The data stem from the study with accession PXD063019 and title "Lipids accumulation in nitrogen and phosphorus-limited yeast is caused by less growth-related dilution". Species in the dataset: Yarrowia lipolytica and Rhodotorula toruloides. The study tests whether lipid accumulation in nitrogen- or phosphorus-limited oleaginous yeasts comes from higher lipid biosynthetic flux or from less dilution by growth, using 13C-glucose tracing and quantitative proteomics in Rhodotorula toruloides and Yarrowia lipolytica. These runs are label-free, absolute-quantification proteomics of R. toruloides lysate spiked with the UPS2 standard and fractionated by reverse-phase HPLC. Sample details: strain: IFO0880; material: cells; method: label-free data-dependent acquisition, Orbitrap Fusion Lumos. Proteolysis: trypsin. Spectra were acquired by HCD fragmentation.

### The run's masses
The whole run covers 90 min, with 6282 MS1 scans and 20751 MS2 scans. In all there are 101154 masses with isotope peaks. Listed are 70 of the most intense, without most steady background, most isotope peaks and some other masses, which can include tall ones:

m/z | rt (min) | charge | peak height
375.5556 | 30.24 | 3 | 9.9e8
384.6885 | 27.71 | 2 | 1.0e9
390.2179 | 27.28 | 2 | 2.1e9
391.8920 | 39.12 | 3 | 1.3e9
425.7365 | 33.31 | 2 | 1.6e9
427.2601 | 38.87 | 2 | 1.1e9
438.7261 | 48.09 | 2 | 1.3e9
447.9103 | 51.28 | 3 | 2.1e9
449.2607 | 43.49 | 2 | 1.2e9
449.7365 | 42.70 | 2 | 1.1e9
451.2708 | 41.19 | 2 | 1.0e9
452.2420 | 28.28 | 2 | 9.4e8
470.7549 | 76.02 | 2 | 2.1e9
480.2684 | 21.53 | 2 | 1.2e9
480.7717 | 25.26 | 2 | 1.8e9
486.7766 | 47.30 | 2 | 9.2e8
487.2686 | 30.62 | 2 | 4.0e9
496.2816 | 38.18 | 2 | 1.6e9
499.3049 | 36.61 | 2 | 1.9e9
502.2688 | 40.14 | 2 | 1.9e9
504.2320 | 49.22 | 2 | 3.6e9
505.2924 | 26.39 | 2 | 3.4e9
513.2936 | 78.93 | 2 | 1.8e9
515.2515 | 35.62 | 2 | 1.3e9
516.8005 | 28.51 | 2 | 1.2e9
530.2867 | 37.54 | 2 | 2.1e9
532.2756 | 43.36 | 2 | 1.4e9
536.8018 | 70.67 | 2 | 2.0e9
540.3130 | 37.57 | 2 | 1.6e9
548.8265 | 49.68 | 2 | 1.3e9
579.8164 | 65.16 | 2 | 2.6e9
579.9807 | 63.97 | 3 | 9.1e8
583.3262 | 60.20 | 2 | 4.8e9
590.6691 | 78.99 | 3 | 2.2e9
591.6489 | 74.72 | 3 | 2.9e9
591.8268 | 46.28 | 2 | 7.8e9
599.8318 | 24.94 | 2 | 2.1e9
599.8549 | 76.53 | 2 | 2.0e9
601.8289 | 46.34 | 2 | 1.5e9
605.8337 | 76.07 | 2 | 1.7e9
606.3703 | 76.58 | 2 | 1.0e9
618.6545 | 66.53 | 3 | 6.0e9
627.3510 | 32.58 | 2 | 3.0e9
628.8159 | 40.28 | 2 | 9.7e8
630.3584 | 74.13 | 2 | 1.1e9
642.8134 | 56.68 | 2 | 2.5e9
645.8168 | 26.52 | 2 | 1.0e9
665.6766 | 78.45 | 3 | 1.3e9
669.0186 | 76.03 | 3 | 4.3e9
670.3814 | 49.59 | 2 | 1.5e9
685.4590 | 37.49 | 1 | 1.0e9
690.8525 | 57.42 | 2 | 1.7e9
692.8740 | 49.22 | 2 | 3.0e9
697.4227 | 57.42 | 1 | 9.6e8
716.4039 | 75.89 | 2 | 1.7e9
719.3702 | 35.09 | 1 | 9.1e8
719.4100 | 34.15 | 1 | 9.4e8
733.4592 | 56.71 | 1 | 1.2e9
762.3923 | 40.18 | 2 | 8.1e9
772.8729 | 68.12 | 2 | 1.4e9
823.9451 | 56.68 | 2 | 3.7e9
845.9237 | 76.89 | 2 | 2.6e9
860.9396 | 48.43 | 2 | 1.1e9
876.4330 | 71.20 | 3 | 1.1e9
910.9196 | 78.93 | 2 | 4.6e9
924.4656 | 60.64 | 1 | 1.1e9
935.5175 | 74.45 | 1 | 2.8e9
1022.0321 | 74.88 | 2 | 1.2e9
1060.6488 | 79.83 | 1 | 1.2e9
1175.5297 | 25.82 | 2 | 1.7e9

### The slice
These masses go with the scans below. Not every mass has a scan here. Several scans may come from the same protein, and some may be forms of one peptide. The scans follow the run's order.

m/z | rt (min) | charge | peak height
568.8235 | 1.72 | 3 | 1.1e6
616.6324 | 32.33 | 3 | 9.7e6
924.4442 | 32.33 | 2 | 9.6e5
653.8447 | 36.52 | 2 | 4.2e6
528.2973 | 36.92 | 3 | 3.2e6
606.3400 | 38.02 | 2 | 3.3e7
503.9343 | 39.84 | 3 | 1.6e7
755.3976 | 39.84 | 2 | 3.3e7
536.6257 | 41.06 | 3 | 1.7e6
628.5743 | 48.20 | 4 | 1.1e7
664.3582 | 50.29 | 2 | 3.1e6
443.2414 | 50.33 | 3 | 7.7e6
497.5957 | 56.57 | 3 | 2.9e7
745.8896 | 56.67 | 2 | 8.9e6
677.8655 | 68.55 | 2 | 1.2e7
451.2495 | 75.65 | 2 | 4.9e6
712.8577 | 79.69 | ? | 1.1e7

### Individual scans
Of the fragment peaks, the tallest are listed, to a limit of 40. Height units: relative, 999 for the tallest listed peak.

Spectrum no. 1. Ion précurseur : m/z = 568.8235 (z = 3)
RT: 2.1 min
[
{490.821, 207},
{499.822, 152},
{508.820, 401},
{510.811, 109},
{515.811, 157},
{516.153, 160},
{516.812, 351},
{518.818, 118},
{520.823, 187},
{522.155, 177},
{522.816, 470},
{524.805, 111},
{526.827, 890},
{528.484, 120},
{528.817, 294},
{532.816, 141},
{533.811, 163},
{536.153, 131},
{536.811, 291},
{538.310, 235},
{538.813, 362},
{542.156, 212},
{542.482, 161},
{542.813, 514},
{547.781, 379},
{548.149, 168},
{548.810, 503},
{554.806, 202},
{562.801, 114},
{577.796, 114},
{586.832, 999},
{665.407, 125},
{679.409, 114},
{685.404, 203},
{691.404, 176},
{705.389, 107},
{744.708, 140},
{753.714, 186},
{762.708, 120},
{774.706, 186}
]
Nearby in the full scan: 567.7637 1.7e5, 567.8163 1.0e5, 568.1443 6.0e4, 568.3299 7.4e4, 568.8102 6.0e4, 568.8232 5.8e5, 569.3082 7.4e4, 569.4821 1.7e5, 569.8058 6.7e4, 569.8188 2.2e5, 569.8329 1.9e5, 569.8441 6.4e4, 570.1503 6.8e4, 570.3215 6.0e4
Peak annotations: no ion series assigned
Candidate: unidentified

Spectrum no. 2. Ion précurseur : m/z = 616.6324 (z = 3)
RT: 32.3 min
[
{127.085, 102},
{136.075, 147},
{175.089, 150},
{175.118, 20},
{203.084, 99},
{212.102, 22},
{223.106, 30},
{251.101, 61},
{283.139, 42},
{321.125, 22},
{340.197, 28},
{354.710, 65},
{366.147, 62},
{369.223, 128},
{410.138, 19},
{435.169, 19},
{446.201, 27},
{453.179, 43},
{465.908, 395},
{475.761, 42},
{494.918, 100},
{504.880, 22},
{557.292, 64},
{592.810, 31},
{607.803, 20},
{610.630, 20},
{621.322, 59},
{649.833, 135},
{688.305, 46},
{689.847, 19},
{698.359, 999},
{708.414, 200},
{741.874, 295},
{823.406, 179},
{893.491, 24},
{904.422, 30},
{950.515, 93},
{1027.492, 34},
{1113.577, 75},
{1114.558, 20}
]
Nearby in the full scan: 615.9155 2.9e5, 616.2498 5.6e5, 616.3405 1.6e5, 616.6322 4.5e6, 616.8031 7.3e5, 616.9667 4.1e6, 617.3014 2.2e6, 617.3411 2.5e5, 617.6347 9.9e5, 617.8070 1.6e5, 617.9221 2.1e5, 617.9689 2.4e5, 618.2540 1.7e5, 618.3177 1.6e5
Peak annotations:
  698.359 y15^2
  741.874 y16^2
  708.414 y7
  823.406 y17^2
  175.089 a2
  136.075 Y immonium
  649.833 y14^2
  369.223 y3
  494.918 y16^3
  203.084 b2
  950.515 y10
  1113.577 y11
  354.710 y7^2
  557.292 y11^2
  366.147 b3
  251.101 internal-YS
  621.322 y13^2
  453.179 b4
  283.139 internal-GQP
  475.761 y10^2
  592.810 y12^2
  223.106 internal-YS-CO
  340.197 internal-PGGK
  446.201 internal-PGGAY
  893.491 y9
  212.102 internal-PGG
  610.630 parent-H2O^3
  175.118 y1
  435.169 b4-H2O
  689.847 y15-NH3^2
Candidate: AMYSPGGAYGGQPGGKPPR
Certainty: 0.99
From: BY PROTMAP: gi|472586790|gb|EMS24309.1| protein kinase Yak1 [Rhodosporidium toruloides NP11] gi|647398203|emb|CDR41875.1| RHTO0S06e07360g1_1 [Rhodosporidium toruloides] (FGENESH: predicted gene_3.474, A0A0K3CBZ9)

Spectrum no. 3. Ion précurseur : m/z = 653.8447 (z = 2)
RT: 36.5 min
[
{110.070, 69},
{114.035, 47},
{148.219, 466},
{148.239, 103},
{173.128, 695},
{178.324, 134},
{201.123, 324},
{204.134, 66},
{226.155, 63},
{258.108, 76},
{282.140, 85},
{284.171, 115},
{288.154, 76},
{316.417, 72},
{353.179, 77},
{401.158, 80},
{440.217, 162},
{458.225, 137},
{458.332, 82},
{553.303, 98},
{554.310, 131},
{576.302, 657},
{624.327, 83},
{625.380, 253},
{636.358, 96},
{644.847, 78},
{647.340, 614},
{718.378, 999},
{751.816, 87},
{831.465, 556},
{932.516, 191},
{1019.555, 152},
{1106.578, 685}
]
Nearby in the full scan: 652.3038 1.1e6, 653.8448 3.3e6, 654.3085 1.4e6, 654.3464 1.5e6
Peak annotations:
  718.378 y8
  173.128 a2
  1106.578 y12
  576.302 y6
  647.340 y7
  831.465 y9
  201.123 b2
  932.516 y10
  1019.555 y11
  458.225 b5-H2O
  644.847 parent-H2O^2
  288.154 b3
Candidate: SISSTLAAPSSSAK
Certainty: 0.99
From: Proteophosphoglycan 5 (FGENESH: predicted gene_15.211, A0A0K3CN60)

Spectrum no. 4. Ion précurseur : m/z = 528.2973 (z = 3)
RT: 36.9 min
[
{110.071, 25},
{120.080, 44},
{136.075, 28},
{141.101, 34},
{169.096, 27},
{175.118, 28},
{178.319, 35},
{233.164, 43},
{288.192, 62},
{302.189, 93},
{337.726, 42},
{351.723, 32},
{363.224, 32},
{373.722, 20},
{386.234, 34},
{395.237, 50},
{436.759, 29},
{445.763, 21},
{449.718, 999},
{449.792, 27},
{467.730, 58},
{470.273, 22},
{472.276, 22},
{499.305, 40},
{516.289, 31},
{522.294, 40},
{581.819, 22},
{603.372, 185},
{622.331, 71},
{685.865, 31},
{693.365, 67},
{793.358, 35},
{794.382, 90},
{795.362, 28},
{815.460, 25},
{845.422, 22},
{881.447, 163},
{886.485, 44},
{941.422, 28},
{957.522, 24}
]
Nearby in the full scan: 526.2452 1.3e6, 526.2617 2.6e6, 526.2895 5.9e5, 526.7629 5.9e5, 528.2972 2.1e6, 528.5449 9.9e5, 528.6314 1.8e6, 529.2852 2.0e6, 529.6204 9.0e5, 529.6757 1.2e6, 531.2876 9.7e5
Peak annotations:
  603.372 b5
  881.447 y8
  302.189 b5^2
  622.331 y5
  693.365 y6
  395.237 b7^2
  120.080 F immonium
  522.294 parent-H2O^3
  386.234 b7-H2O^2
  351.723 b6^2
  685.865 y12^2
  436.759 b8-H2O^2
  175.118 y1
  110.071 H immonium
  581.819 b11^2
  472.276 b9-H2O^2
  445.763 b8^2
Candidate: LVRPHVSTANSFVR
Certainty: 0.99
From: Transcription factor hoxa13 (AAT19DRAFT_8668, A0A2T0AHZ7)

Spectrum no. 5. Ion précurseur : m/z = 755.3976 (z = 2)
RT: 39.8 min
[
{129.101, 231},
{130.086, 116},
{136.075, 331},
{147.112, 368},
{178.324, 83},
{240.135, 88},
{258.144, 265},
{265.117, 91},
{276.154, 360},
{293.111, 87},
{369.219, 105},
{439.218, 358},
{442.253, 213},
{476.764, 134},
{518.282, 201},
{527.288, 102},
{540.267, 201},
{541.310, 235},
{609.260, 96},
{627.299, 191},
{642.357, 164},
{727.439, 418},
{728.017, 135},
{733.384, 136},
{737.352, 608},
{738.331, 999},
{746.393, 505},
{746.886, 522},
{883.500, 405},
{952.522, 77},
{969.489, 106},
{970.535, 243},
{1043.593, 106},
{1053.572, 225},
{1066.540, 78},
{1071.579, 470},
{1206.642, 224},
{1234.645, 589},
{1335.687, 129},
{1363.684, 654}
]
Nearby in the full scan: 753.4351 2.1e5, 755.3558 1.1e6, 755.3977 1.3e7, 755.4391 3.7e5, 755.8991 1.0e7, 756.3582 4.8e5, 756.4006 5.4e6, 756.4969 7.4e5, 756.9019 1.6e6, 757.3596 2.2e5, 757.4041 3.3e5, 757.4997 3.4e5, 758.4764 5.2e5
Peak annotations:
  738.331 y6-NH3
  1363.684 b12
  737.352 y6-H2O
  1234.645 b11
  746.886 parent-NH3^2
  746.393 parent-H2O^2
  1071.579 b10
  883.500 b8
  147.112 y1
  276.154 y2
  439.218 y3
  136.075 Y immonium
  258.144 y2-H2O
  970.535 b9
  541.310 b5
  129.101 y1-H2O
  1053.572 b10-H2O
  1206.642 a11
  442.253 b8^2
  540.267 y4
  627.299 y5
  642.357 b6
  476.764 b9-H2O^2
  1335.687 y12-H2O
  130.086 y1-NH3
  969.489 y8
  369.219 b7-H2O^2
  527.288 b10-H2O^2
  265.117 internal-TY
  293.111 internal-YE
  952.522 b9-H2O
Candidate: RAALETLQSTYEK
Certainty: 0.99
From: Transcription factor hoxa13 (AAT19DRAFT_8668, A0A2T0AHZ7)

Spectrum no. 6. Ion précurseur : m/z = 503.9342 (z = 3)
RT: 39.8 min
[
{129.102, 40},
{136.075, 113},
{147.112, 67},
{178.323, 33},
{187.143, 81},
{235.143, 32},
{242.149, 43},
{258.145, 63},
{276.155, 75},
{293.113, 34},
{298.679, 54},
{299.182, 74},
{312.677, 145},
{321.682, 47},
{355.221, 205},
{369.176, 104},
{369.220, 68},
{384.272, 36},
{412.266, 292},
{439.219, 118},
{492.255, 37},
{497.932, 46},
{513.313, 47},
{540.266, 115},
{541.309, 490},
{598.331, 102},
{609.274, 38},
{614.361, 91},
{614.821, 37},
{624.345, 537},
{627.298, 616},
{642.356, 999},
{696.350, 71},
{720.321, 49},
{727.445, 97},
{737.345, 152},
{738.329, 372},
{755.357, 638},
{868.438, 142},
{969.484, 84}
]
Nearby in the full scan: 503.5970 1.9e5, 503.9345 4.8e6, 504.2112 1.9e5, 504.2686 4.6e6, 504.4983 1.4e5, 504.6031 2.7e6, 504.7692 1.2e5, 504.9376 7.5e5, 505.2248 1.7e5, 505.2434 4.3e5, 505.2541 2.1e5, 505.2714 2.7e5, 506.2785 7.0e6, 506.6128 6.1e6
The same neutral mass as scan 5, at another charge and at about the same time. The peaks in common include scan 5's b5, b6, y1, y2, y3, y4, y5 and y8.
Peak annotations:
  642.356 b6
  755.357 y6
  627.298 y5
  624.345 b6-H2O
  541.309 b5
  738.329 y6-NH3
  412.266 b4
  737.345 y6-H2O
  312.677 b6-H2O^2
  868.438 y7
  439.219 y3
  540.266 y4
  136.075 Y immonium
  369.176 y6-H2O^2
  614.361 a6
  969.484 y8
  276.155 y2
  299.182 b3
  369.220 b7-H2O^2
  147.112 y1
  258.145 y2-H2O
  513.313 a5
  321.682 b6^2
  497.932 parent-H2O^3
  242.149 internal-LQ
  129.102 y1-H2O
  384.272 a4
  293.113 internal-YE
Candidate: RAALETLQSTYEK
Certainty: 0.99
From: Transcription factor hoxa13 (AAT19DRAFT_8668, A0A2T0AHZ7)

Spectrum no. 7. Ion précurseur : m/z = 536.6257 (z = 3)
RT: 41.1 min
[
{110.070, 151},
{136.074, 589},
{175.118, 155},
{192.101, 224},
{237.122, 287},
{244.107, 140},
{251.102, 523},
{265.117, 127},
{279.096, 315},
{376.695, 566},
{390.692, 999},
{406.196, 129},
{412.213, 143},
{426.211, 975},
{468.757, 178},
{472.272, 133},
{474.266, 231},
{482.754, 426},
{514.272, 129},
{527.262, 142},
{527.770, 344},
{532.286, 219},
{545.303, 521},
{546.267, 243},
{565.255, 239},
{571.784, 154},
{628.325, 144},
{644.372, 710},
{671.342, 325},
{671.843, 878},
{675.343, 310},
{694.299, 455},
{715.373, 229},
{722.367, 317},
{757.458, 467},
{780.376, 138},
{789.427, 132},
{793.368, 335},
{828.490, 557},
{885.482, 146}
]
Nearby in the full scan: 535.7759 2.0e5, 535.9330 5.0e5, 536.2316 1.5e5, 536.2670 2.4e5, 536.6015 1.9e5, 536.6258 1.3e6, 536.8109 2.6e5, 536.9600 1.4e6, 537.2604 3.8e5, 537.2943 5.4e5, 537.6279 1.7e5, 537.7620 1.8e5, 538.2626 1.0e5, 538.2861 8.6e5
Peak annotations:
  390.692 b6^2
  426.211 b7^2
  644.372 y6
  136.074 Y immonium
  828.490 y8
  545.303 y5
  757.458 y7
  482.754 b8^2
  546.267 b4
  474.266 y4
  532.286 b9^2
  175.118 y1
  110.070 H immonium
  780.376 b6
Candidate: ERPYPHAIVAGIER
Certainty: 0.99
From: 60S ribosomal protein L27 (Rt10032_c04g2006, A0A511KC98)

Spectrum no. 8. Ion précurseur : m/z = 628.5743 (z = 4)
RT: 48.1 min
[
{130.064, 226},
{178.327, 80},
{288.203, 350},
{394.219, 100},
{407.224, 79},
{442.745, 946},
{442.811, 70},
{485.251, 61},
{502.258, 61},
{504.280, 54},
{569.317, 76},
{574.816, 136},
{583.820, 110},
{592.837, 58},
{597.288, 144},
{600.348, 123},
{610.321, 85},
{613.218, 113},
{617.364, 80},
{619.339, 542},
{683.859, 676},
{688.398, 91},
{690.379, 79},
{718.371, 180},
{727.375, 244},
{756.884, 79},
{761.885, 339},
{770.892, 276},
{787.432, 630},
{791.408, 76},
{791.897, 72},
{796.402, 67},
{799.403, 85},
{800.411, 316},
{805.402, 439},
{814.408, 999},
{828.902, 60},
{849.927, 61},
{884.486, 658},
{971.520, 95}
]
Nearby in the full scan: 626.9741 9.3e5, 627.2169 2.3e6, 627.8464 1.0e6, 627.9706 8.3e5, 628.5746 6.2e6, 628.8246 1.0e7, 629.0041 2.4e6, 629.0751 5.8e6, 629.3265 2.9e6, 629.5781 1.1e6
Peak annotations:
  814.408 b16^2
  442.745 y8^2
  683.859 b13^2
  884.486 y8
  787.432 y7
  619.339 b12^2
  805.402 b16-H2O^2
  288.203 y2
  761.885 b15-H2O^2
  770.892 b15^2
  727.375 b14^2
  718.371 b14-H2O^2
  597.288 internal-PPSLSD
  574.816 b11-H2O^2
  583.820 b11^2
  394.219 y7^2
  971.520 y9
  690.379 y6
  485.251 b14^3
Candidate: RPTREPAALSSAESSSPPSLSDIR
Certainty: 0.90
From: Proteophosphoglycan 5 (FGENESH: predicted gene_15.211, A0A0K3CN60)

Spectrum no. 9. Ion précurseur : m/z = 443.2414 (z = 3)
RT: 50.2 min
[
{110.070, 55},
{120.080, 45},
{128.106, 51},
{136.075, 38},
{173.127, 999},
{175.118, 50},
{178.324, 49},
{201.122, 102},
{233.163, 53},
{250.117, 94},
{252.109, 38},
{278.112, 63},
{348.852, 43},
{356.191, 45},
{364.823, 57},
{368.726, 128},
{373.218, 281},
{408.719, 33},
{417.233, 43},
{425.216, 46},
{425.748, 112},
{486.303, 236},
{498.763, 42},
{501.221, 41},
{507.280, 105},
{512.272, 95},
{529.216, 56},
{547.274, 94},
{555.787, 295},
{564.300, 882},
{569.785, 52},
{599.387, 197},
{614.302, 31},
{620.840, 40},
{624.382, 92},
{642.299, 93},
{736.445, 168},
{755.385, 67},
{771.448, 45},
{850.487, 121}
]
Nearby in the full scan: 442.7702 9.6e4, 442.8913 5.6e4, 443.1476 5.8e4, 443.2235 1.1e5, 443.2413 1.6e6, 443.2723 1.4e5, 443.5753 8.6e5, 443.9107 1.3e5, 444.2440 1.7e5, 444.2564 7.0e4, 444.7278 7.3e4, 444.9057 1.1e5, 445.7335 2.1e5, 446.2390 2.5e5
Peak annotations:
  173.127 a2
  564.300 y9^2
  555.787 y9-NH3^2
  373.218 y3
  486.303 y4
  599.387 y5
  736.445 y6
  368.726 y6^2
  850.487 y7
  425.748 y7^2
  507.280 y8^2
  201.122 b2
  250.117 internal-NY-CO
  278.112 internal-NY
  529.216 internal-NYNH
  110.070 H immonium
  175.118 y1
  356.191 y3-NH3
  417.233 y7-NH3^2
  498.763 y8-NH3^2
  620.840 y10^2
  252.109 internal-NH
  136.075 Y immonium
Candidate: SINYNHLLPTR
Certainty: 0.99
From: 60S ribosomal protein L27 (Rt10032_c04g2006, A0A511KC98)

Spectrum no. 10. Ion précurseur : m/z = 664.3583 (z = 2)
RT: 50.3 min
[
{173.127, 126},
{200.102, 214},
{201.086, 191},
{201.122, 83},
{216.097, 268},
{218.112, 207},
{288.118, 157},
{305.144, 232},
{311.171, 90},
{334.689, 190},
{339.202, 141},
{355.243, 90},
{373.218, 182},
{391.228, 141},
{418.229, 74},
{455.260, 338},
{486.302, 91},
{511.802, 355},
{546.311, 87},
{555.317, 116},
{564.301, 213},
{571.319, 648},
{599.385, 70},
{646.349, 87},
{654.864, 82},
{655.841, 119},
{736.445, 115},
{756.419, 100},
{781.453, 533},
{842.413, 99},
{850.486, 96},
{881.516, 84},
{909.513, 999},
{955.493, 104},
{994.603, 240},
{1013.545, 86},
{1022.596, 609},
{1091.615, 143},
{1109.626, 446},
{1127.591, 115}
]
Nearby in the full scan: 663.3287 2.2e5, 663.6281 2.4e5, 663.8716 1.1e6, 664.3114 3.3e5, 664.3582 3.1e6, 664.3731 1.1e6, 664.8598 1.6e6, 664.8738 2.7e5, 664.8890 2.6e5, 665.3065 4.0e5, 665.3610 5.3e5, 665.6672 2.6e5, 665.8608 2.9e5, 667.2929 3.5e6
Same neutral mass as scan 9, at another charge and at about the same time. Shared peaks include that scan's b2, y3, y4, y5, y6, y7 and y9^2.
Peak annotations:
  564.301 y9^2
  373.218 y3
  173.127 a2
  655.841 parent-NH3^2
  736.445 y6
  1127.591 y9
  955.493 b8
  842.413 b7
  850.486 y7
  486.302 y4
  1013.545 y8
  201.122 b2
  599.385 y5
Candidate: SINYNHLLPTR
Certainty: 0.99
From: 60S ribosomal protein L27 (Rt10032_c04g2006, A0A511KC98)

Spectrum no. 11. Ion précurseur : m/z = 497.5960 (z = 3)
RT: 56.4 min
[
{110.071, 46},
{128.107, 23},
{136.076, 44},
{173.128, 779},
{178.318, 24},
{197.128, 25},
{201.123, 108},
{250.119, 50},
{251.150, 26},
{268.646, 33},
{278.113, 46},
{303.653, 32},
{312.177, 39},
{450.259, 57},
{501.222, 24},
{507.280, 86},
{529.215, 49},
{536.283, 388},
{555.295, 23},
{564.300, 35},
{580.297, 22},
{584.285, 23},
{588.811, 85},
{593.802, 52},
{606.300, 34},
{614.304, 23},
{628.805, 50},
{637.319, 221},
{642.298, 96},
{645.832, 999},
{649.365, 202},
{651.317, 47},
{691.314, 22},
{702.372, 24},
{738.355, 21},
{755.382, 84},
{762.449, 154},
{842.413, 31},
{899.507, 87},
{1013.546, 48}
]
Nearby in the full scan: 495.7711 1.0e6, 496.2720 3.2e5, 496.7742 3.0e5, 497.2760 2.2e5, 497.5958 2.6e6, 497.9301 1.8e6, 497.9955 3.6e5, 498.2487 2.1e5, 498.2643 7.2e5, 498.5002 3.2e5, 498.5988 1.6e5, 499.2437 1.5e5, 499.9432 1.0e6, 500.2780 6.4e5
Relative to scan 9, this peptide measures about 163.06 Da heavier. The peaks in common include that scan's b2. Shifted by that mass, divided by the ion's charge: scan 9's y3 to 536.283 (y4 here), y4 to 649.365 (y5 here), y5 to 762.449 (y6 here), y6 to 899.507 (y7 here), y6^2 to 450.259 (y7^2 here).
Peak annotations:
  645.832 y10^2
  173.128 a2
  536.283 y4
  637.319 y10-NH3^2
  649.365 y5
  762.449 y6
  201.123 b2
  899.507 y7
  507.280 y8^2
  588.811 y9^2
  450.259 y7^2
  250.119 internal-NY-CO
  529.215 internal-NYNH
  1013.546 y8
  110.071 H immonium
  278.113 internal-NY
  136.076 Y immonium
  268.646 y4^2
  842.413 b7
  251.150 internal-HL
  702.372 y11^2
  580.297 y9-NH3^2
Candidate: SINYNHLLPTRY
Certainty: 0.99
From: 60S ribosomal protein L27 (Rt10032_c04g2006, A0A511KC98)

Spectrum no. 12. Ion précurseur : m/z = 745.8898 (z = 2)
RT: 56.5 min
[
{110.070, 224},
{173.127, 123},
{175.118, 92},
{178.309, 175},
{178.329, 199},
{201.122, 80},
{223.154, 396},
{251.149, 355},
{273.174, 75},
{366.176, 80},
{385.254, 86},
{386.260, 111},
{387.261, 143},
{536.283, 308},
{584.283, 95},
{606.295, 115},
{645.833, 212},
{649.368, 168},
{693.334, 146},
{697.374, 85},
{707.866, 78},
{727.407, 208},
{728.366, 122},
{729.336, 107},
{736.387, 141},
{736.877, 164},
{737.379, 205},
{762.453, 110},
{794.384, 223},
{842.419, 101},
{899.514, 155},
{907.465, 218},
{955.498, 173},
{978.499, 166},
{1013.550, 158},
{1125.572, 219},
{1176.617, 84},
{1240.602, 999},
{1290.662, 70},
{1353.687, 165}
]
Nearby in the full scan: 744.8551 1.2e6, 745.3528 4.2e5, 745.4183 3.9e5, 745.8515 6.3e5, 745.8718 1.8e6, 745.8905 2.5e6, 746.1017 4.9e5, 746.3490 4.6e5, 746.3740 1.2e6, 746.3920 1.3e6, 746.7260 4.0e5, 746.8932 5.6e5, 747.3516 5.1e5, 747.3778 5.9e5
The same neutral mass as scan 11, in a different charge state and at about the same time. Recurring here: scan 11's b2, b7, y4, y5, y6, y7, y8 and y10^2.
Peak annotations:
  536.283 y4
  110.070 H immonium
  645.833 y10^2
  737.379 parent-NH3^2
  955.498 b8
  649.368 y5
  736.877 parent-H2O^2
  1013.550 y8
  899.514 y7
  173.127 a2
  762.453 y6
  729.336 b6
  842.419 b7
  1176.617 y9
  201.122 b2
  1290.662 y10
Candidate: SINYNHLLPTRY
Certainty: 0.99
From: 60S ribosomal protein L27 (Rt10032_c04g2006, A0A511KC98)

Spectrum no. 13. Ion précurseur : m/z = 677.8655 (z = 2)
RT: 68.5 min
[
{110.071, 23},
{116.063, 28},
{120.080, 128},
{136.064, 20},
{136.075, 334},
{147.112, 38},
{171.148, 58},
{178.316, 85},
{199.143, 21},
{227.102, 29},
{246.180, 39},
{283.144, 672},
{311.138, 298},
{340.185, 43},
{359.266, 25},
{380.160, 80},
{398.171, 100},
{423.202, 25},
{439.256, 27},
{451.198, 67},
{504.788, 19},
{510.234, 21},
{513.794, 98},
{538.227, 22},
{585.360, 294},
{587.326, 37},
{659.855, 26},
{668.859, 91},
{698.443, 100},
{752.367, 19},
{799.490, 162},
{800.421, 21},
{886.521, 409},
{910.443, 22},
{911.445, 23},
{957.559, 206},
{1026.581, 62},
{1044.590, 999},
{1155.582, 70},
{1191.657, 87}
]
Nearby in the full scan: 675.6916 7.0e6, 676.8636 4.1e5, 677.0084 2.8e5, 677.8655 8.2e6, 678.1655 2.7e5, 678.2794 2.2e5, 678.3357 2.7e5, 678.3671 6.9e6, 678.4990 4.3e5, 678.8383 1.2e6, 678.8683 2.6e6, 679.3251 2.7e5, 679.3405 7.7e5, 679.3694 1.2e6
Peak annotations:
  1044.590 y10
  283.144 a2
  886.521 y8
  136.075 Y immonium
  311.138 b2
  585.360 y5
  957.559 y9
  799.490 y7
  120.080 F immonium
  398.171 b3
  698.443 y6
  513.794 y10-H2O^2
  668.859 parent-H2O^2
  1191.657 y11
  380.160 b3-H2O
  451.198 b4-H2O
  1026.581 y10-H2O
  340.185 internal-LPE
  246.180 y2
  147.112 y1
  587.326 y11-H2O^2
  227.102 internal-PE
  439.256 internal-PEIV
  359.266 y3
  538.227 b5-H2O
Candidate: YFSASTLPEIVK
Certainty: 0.99
From: BY PROTMAP: gi|472586790|gb|EMS24309.1| protein kinase Yak1 [Rhodosporidium toruloides NP11] gi|647398203|emb|CDR41875.1| RHTO0S06e07360g1_1 [Rhodosporidium toruloides] (FGENESH: predicted gene_3.474, A0A0K3CBZ9)

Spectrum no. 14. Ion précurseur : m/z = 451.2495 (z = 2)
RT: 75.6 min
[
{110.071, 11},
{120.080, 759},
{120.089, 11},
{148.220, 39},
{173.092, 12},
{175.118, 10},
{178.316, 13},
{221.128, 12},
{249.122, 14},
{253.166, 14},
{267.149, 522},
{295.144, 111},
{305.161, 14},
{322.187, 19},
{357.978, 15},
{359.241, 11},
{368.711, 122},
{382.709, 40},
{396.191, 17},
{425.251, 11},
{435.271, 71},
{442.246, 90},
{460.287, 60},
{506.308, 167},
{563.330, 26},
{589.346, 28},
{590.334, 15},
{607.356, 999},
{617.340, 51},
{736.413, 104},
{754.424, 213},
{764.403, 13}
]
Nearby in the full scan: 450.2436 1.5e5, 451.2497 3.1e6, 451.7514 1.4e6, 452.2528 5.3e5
Peak annotations:
  607.356 y5
  120.080 F immonium
  267.149 a2
  754.424 y6
  506.308 y4
  368.711 b6^2
  295.144 b2
  736.413 b6
  442.246 parent-H2O^2
  435.271 y3
  589.346 y5-H2O
  322.187 y2
  396.191 b3
  590.334 y5-NH3
  305.161 y2-NH3
  249.122 internal-FT
  221.128 internal-FT-CO
  173.092 internal-TA
Candidate: FFTALRF
Certainty: 0.99
From: 60S ribosomal protein L27 (Rt10032_c04g2006, A0A511KC98)

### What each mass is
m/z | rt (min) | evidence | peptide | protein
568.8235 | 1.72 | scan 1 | unknown | -
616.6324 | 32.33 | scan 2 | AMYSPGGAYGGQPGGKPPR | BY PROTMAP: gi|472586790|gb|EMS24309.1| protein kinase Yak1 [Rhodosporidium toruloides NP11] gi|647398203|emb|CDR41875.1| RHTO0S06e07360g1_1 [Rhodosporidium toruloides] (A0A0K3CBZ9)
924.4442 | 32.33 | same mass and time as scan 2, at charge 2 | AMYSPGGAYGGQPGGKPPR | BY PROTMAP: gi|472586790|gb|EMS24309.1| protein kinase Yak1 [Rhodosporidium toruloides NP11] gi|647398203|emb|CDR41875.1| RHTO0S06e07360g1_1 [Rhodosporidium toruloides] (A0A0K3CBZ9)
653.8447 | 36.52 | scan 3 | SISSTLAAPSSSAK | Proteophosphoglycan 5 (A0A0K3CN60)
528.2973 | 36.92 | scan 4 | LVRPHVSTANSFVR | Transcription factor hoxa13 (A0A2T0AHZ7)
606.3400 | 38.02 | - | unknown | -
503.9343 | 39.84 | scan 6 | RAALETLQSTYEK | Transcription factor hoxa13 (A0A2T0AHZ7)
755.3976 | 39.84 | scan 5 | RAALETLQSTYEK | Transcription factor hoxa13 (A0A2T0AHZ7)
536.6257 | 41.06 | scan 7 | ERPYPHAIVAGIER | 60S ribosomal protein L27 (A0A511KC98)
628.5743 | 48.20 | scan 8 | RPTREPAALSSAESSSPPSLSDIR | Proteophosphoglycan 5 (A0A0K3CN60)
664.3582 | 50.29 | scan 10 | SINYNHLLPTR | 60S ribosomal protein L27 (A0A511KC98)
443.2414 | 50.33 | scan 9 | SINYNHLLPTR | 60S ribosomal protein L27 (A0A511KC98)
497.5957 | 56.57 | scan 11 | SINYNHLLPTRY | 60S ribosomal protein L27 (A0A511KC98)
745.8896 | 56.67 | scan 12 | SINYNHLLPTRY | 60S ribosomal protein L27 (A0A511KC98)
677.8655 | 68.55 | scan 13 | YFSASTLPEIVK | BY PROTMAP: gi|472586790|gb|EMS24309.1| protein kinase Yak1 [Rhodosporidium toruloides NP11] gi|647398203|emb|CDR41875.1| RHTO0S06e07360g1_1 [Rhodosporidium toruloides] (A0A0K3CBZ9)
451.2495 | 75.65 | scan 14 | FFTALRF | 60S ribosomal protein L27 (A0A511KC98)
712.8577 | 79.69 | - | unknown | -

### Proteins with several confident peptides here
- Scans 2 and 13: 2 peptides of BY PROTMAP: gi|472586790|gb|EMS24309.1| protein kinase Yak1 [Rhodosporidium toruloides NP11] gi|647398203|emb|CDR41875.1| RHTO0S06e07360g1_1 [Rhodosporidium toruloides] (FGENESH: predicted gene_3.474, A0A0K3CBZ9). These scans cover residues 839-850 and 1332-1350 of its 1353 residues.
- Scans 3 and 8: 2 peptides of Proteophosphoglycan 5 (FGENESH: predicted gene_15.211, A0A0K3CN60). These scans cover residues 28-51 and 129-142 of its 235 residues.
- Scans 4, 5 and 6: 2 peptides of Transcription factor hoxa13 (AAT19DRAFT_8668, A0A2T0AHZ7). These scans cover residues 190-203 and 441-453 of its 1104 residues.
- Scans 7, 9, 10, 11, 12 and 14: 4 peptides of 60S ribosomal protein L27 (Rt10032_c04g2006, A0A511KC98). These scans cover residues 35-48, 74-85 and 130-136 of its 136 residues.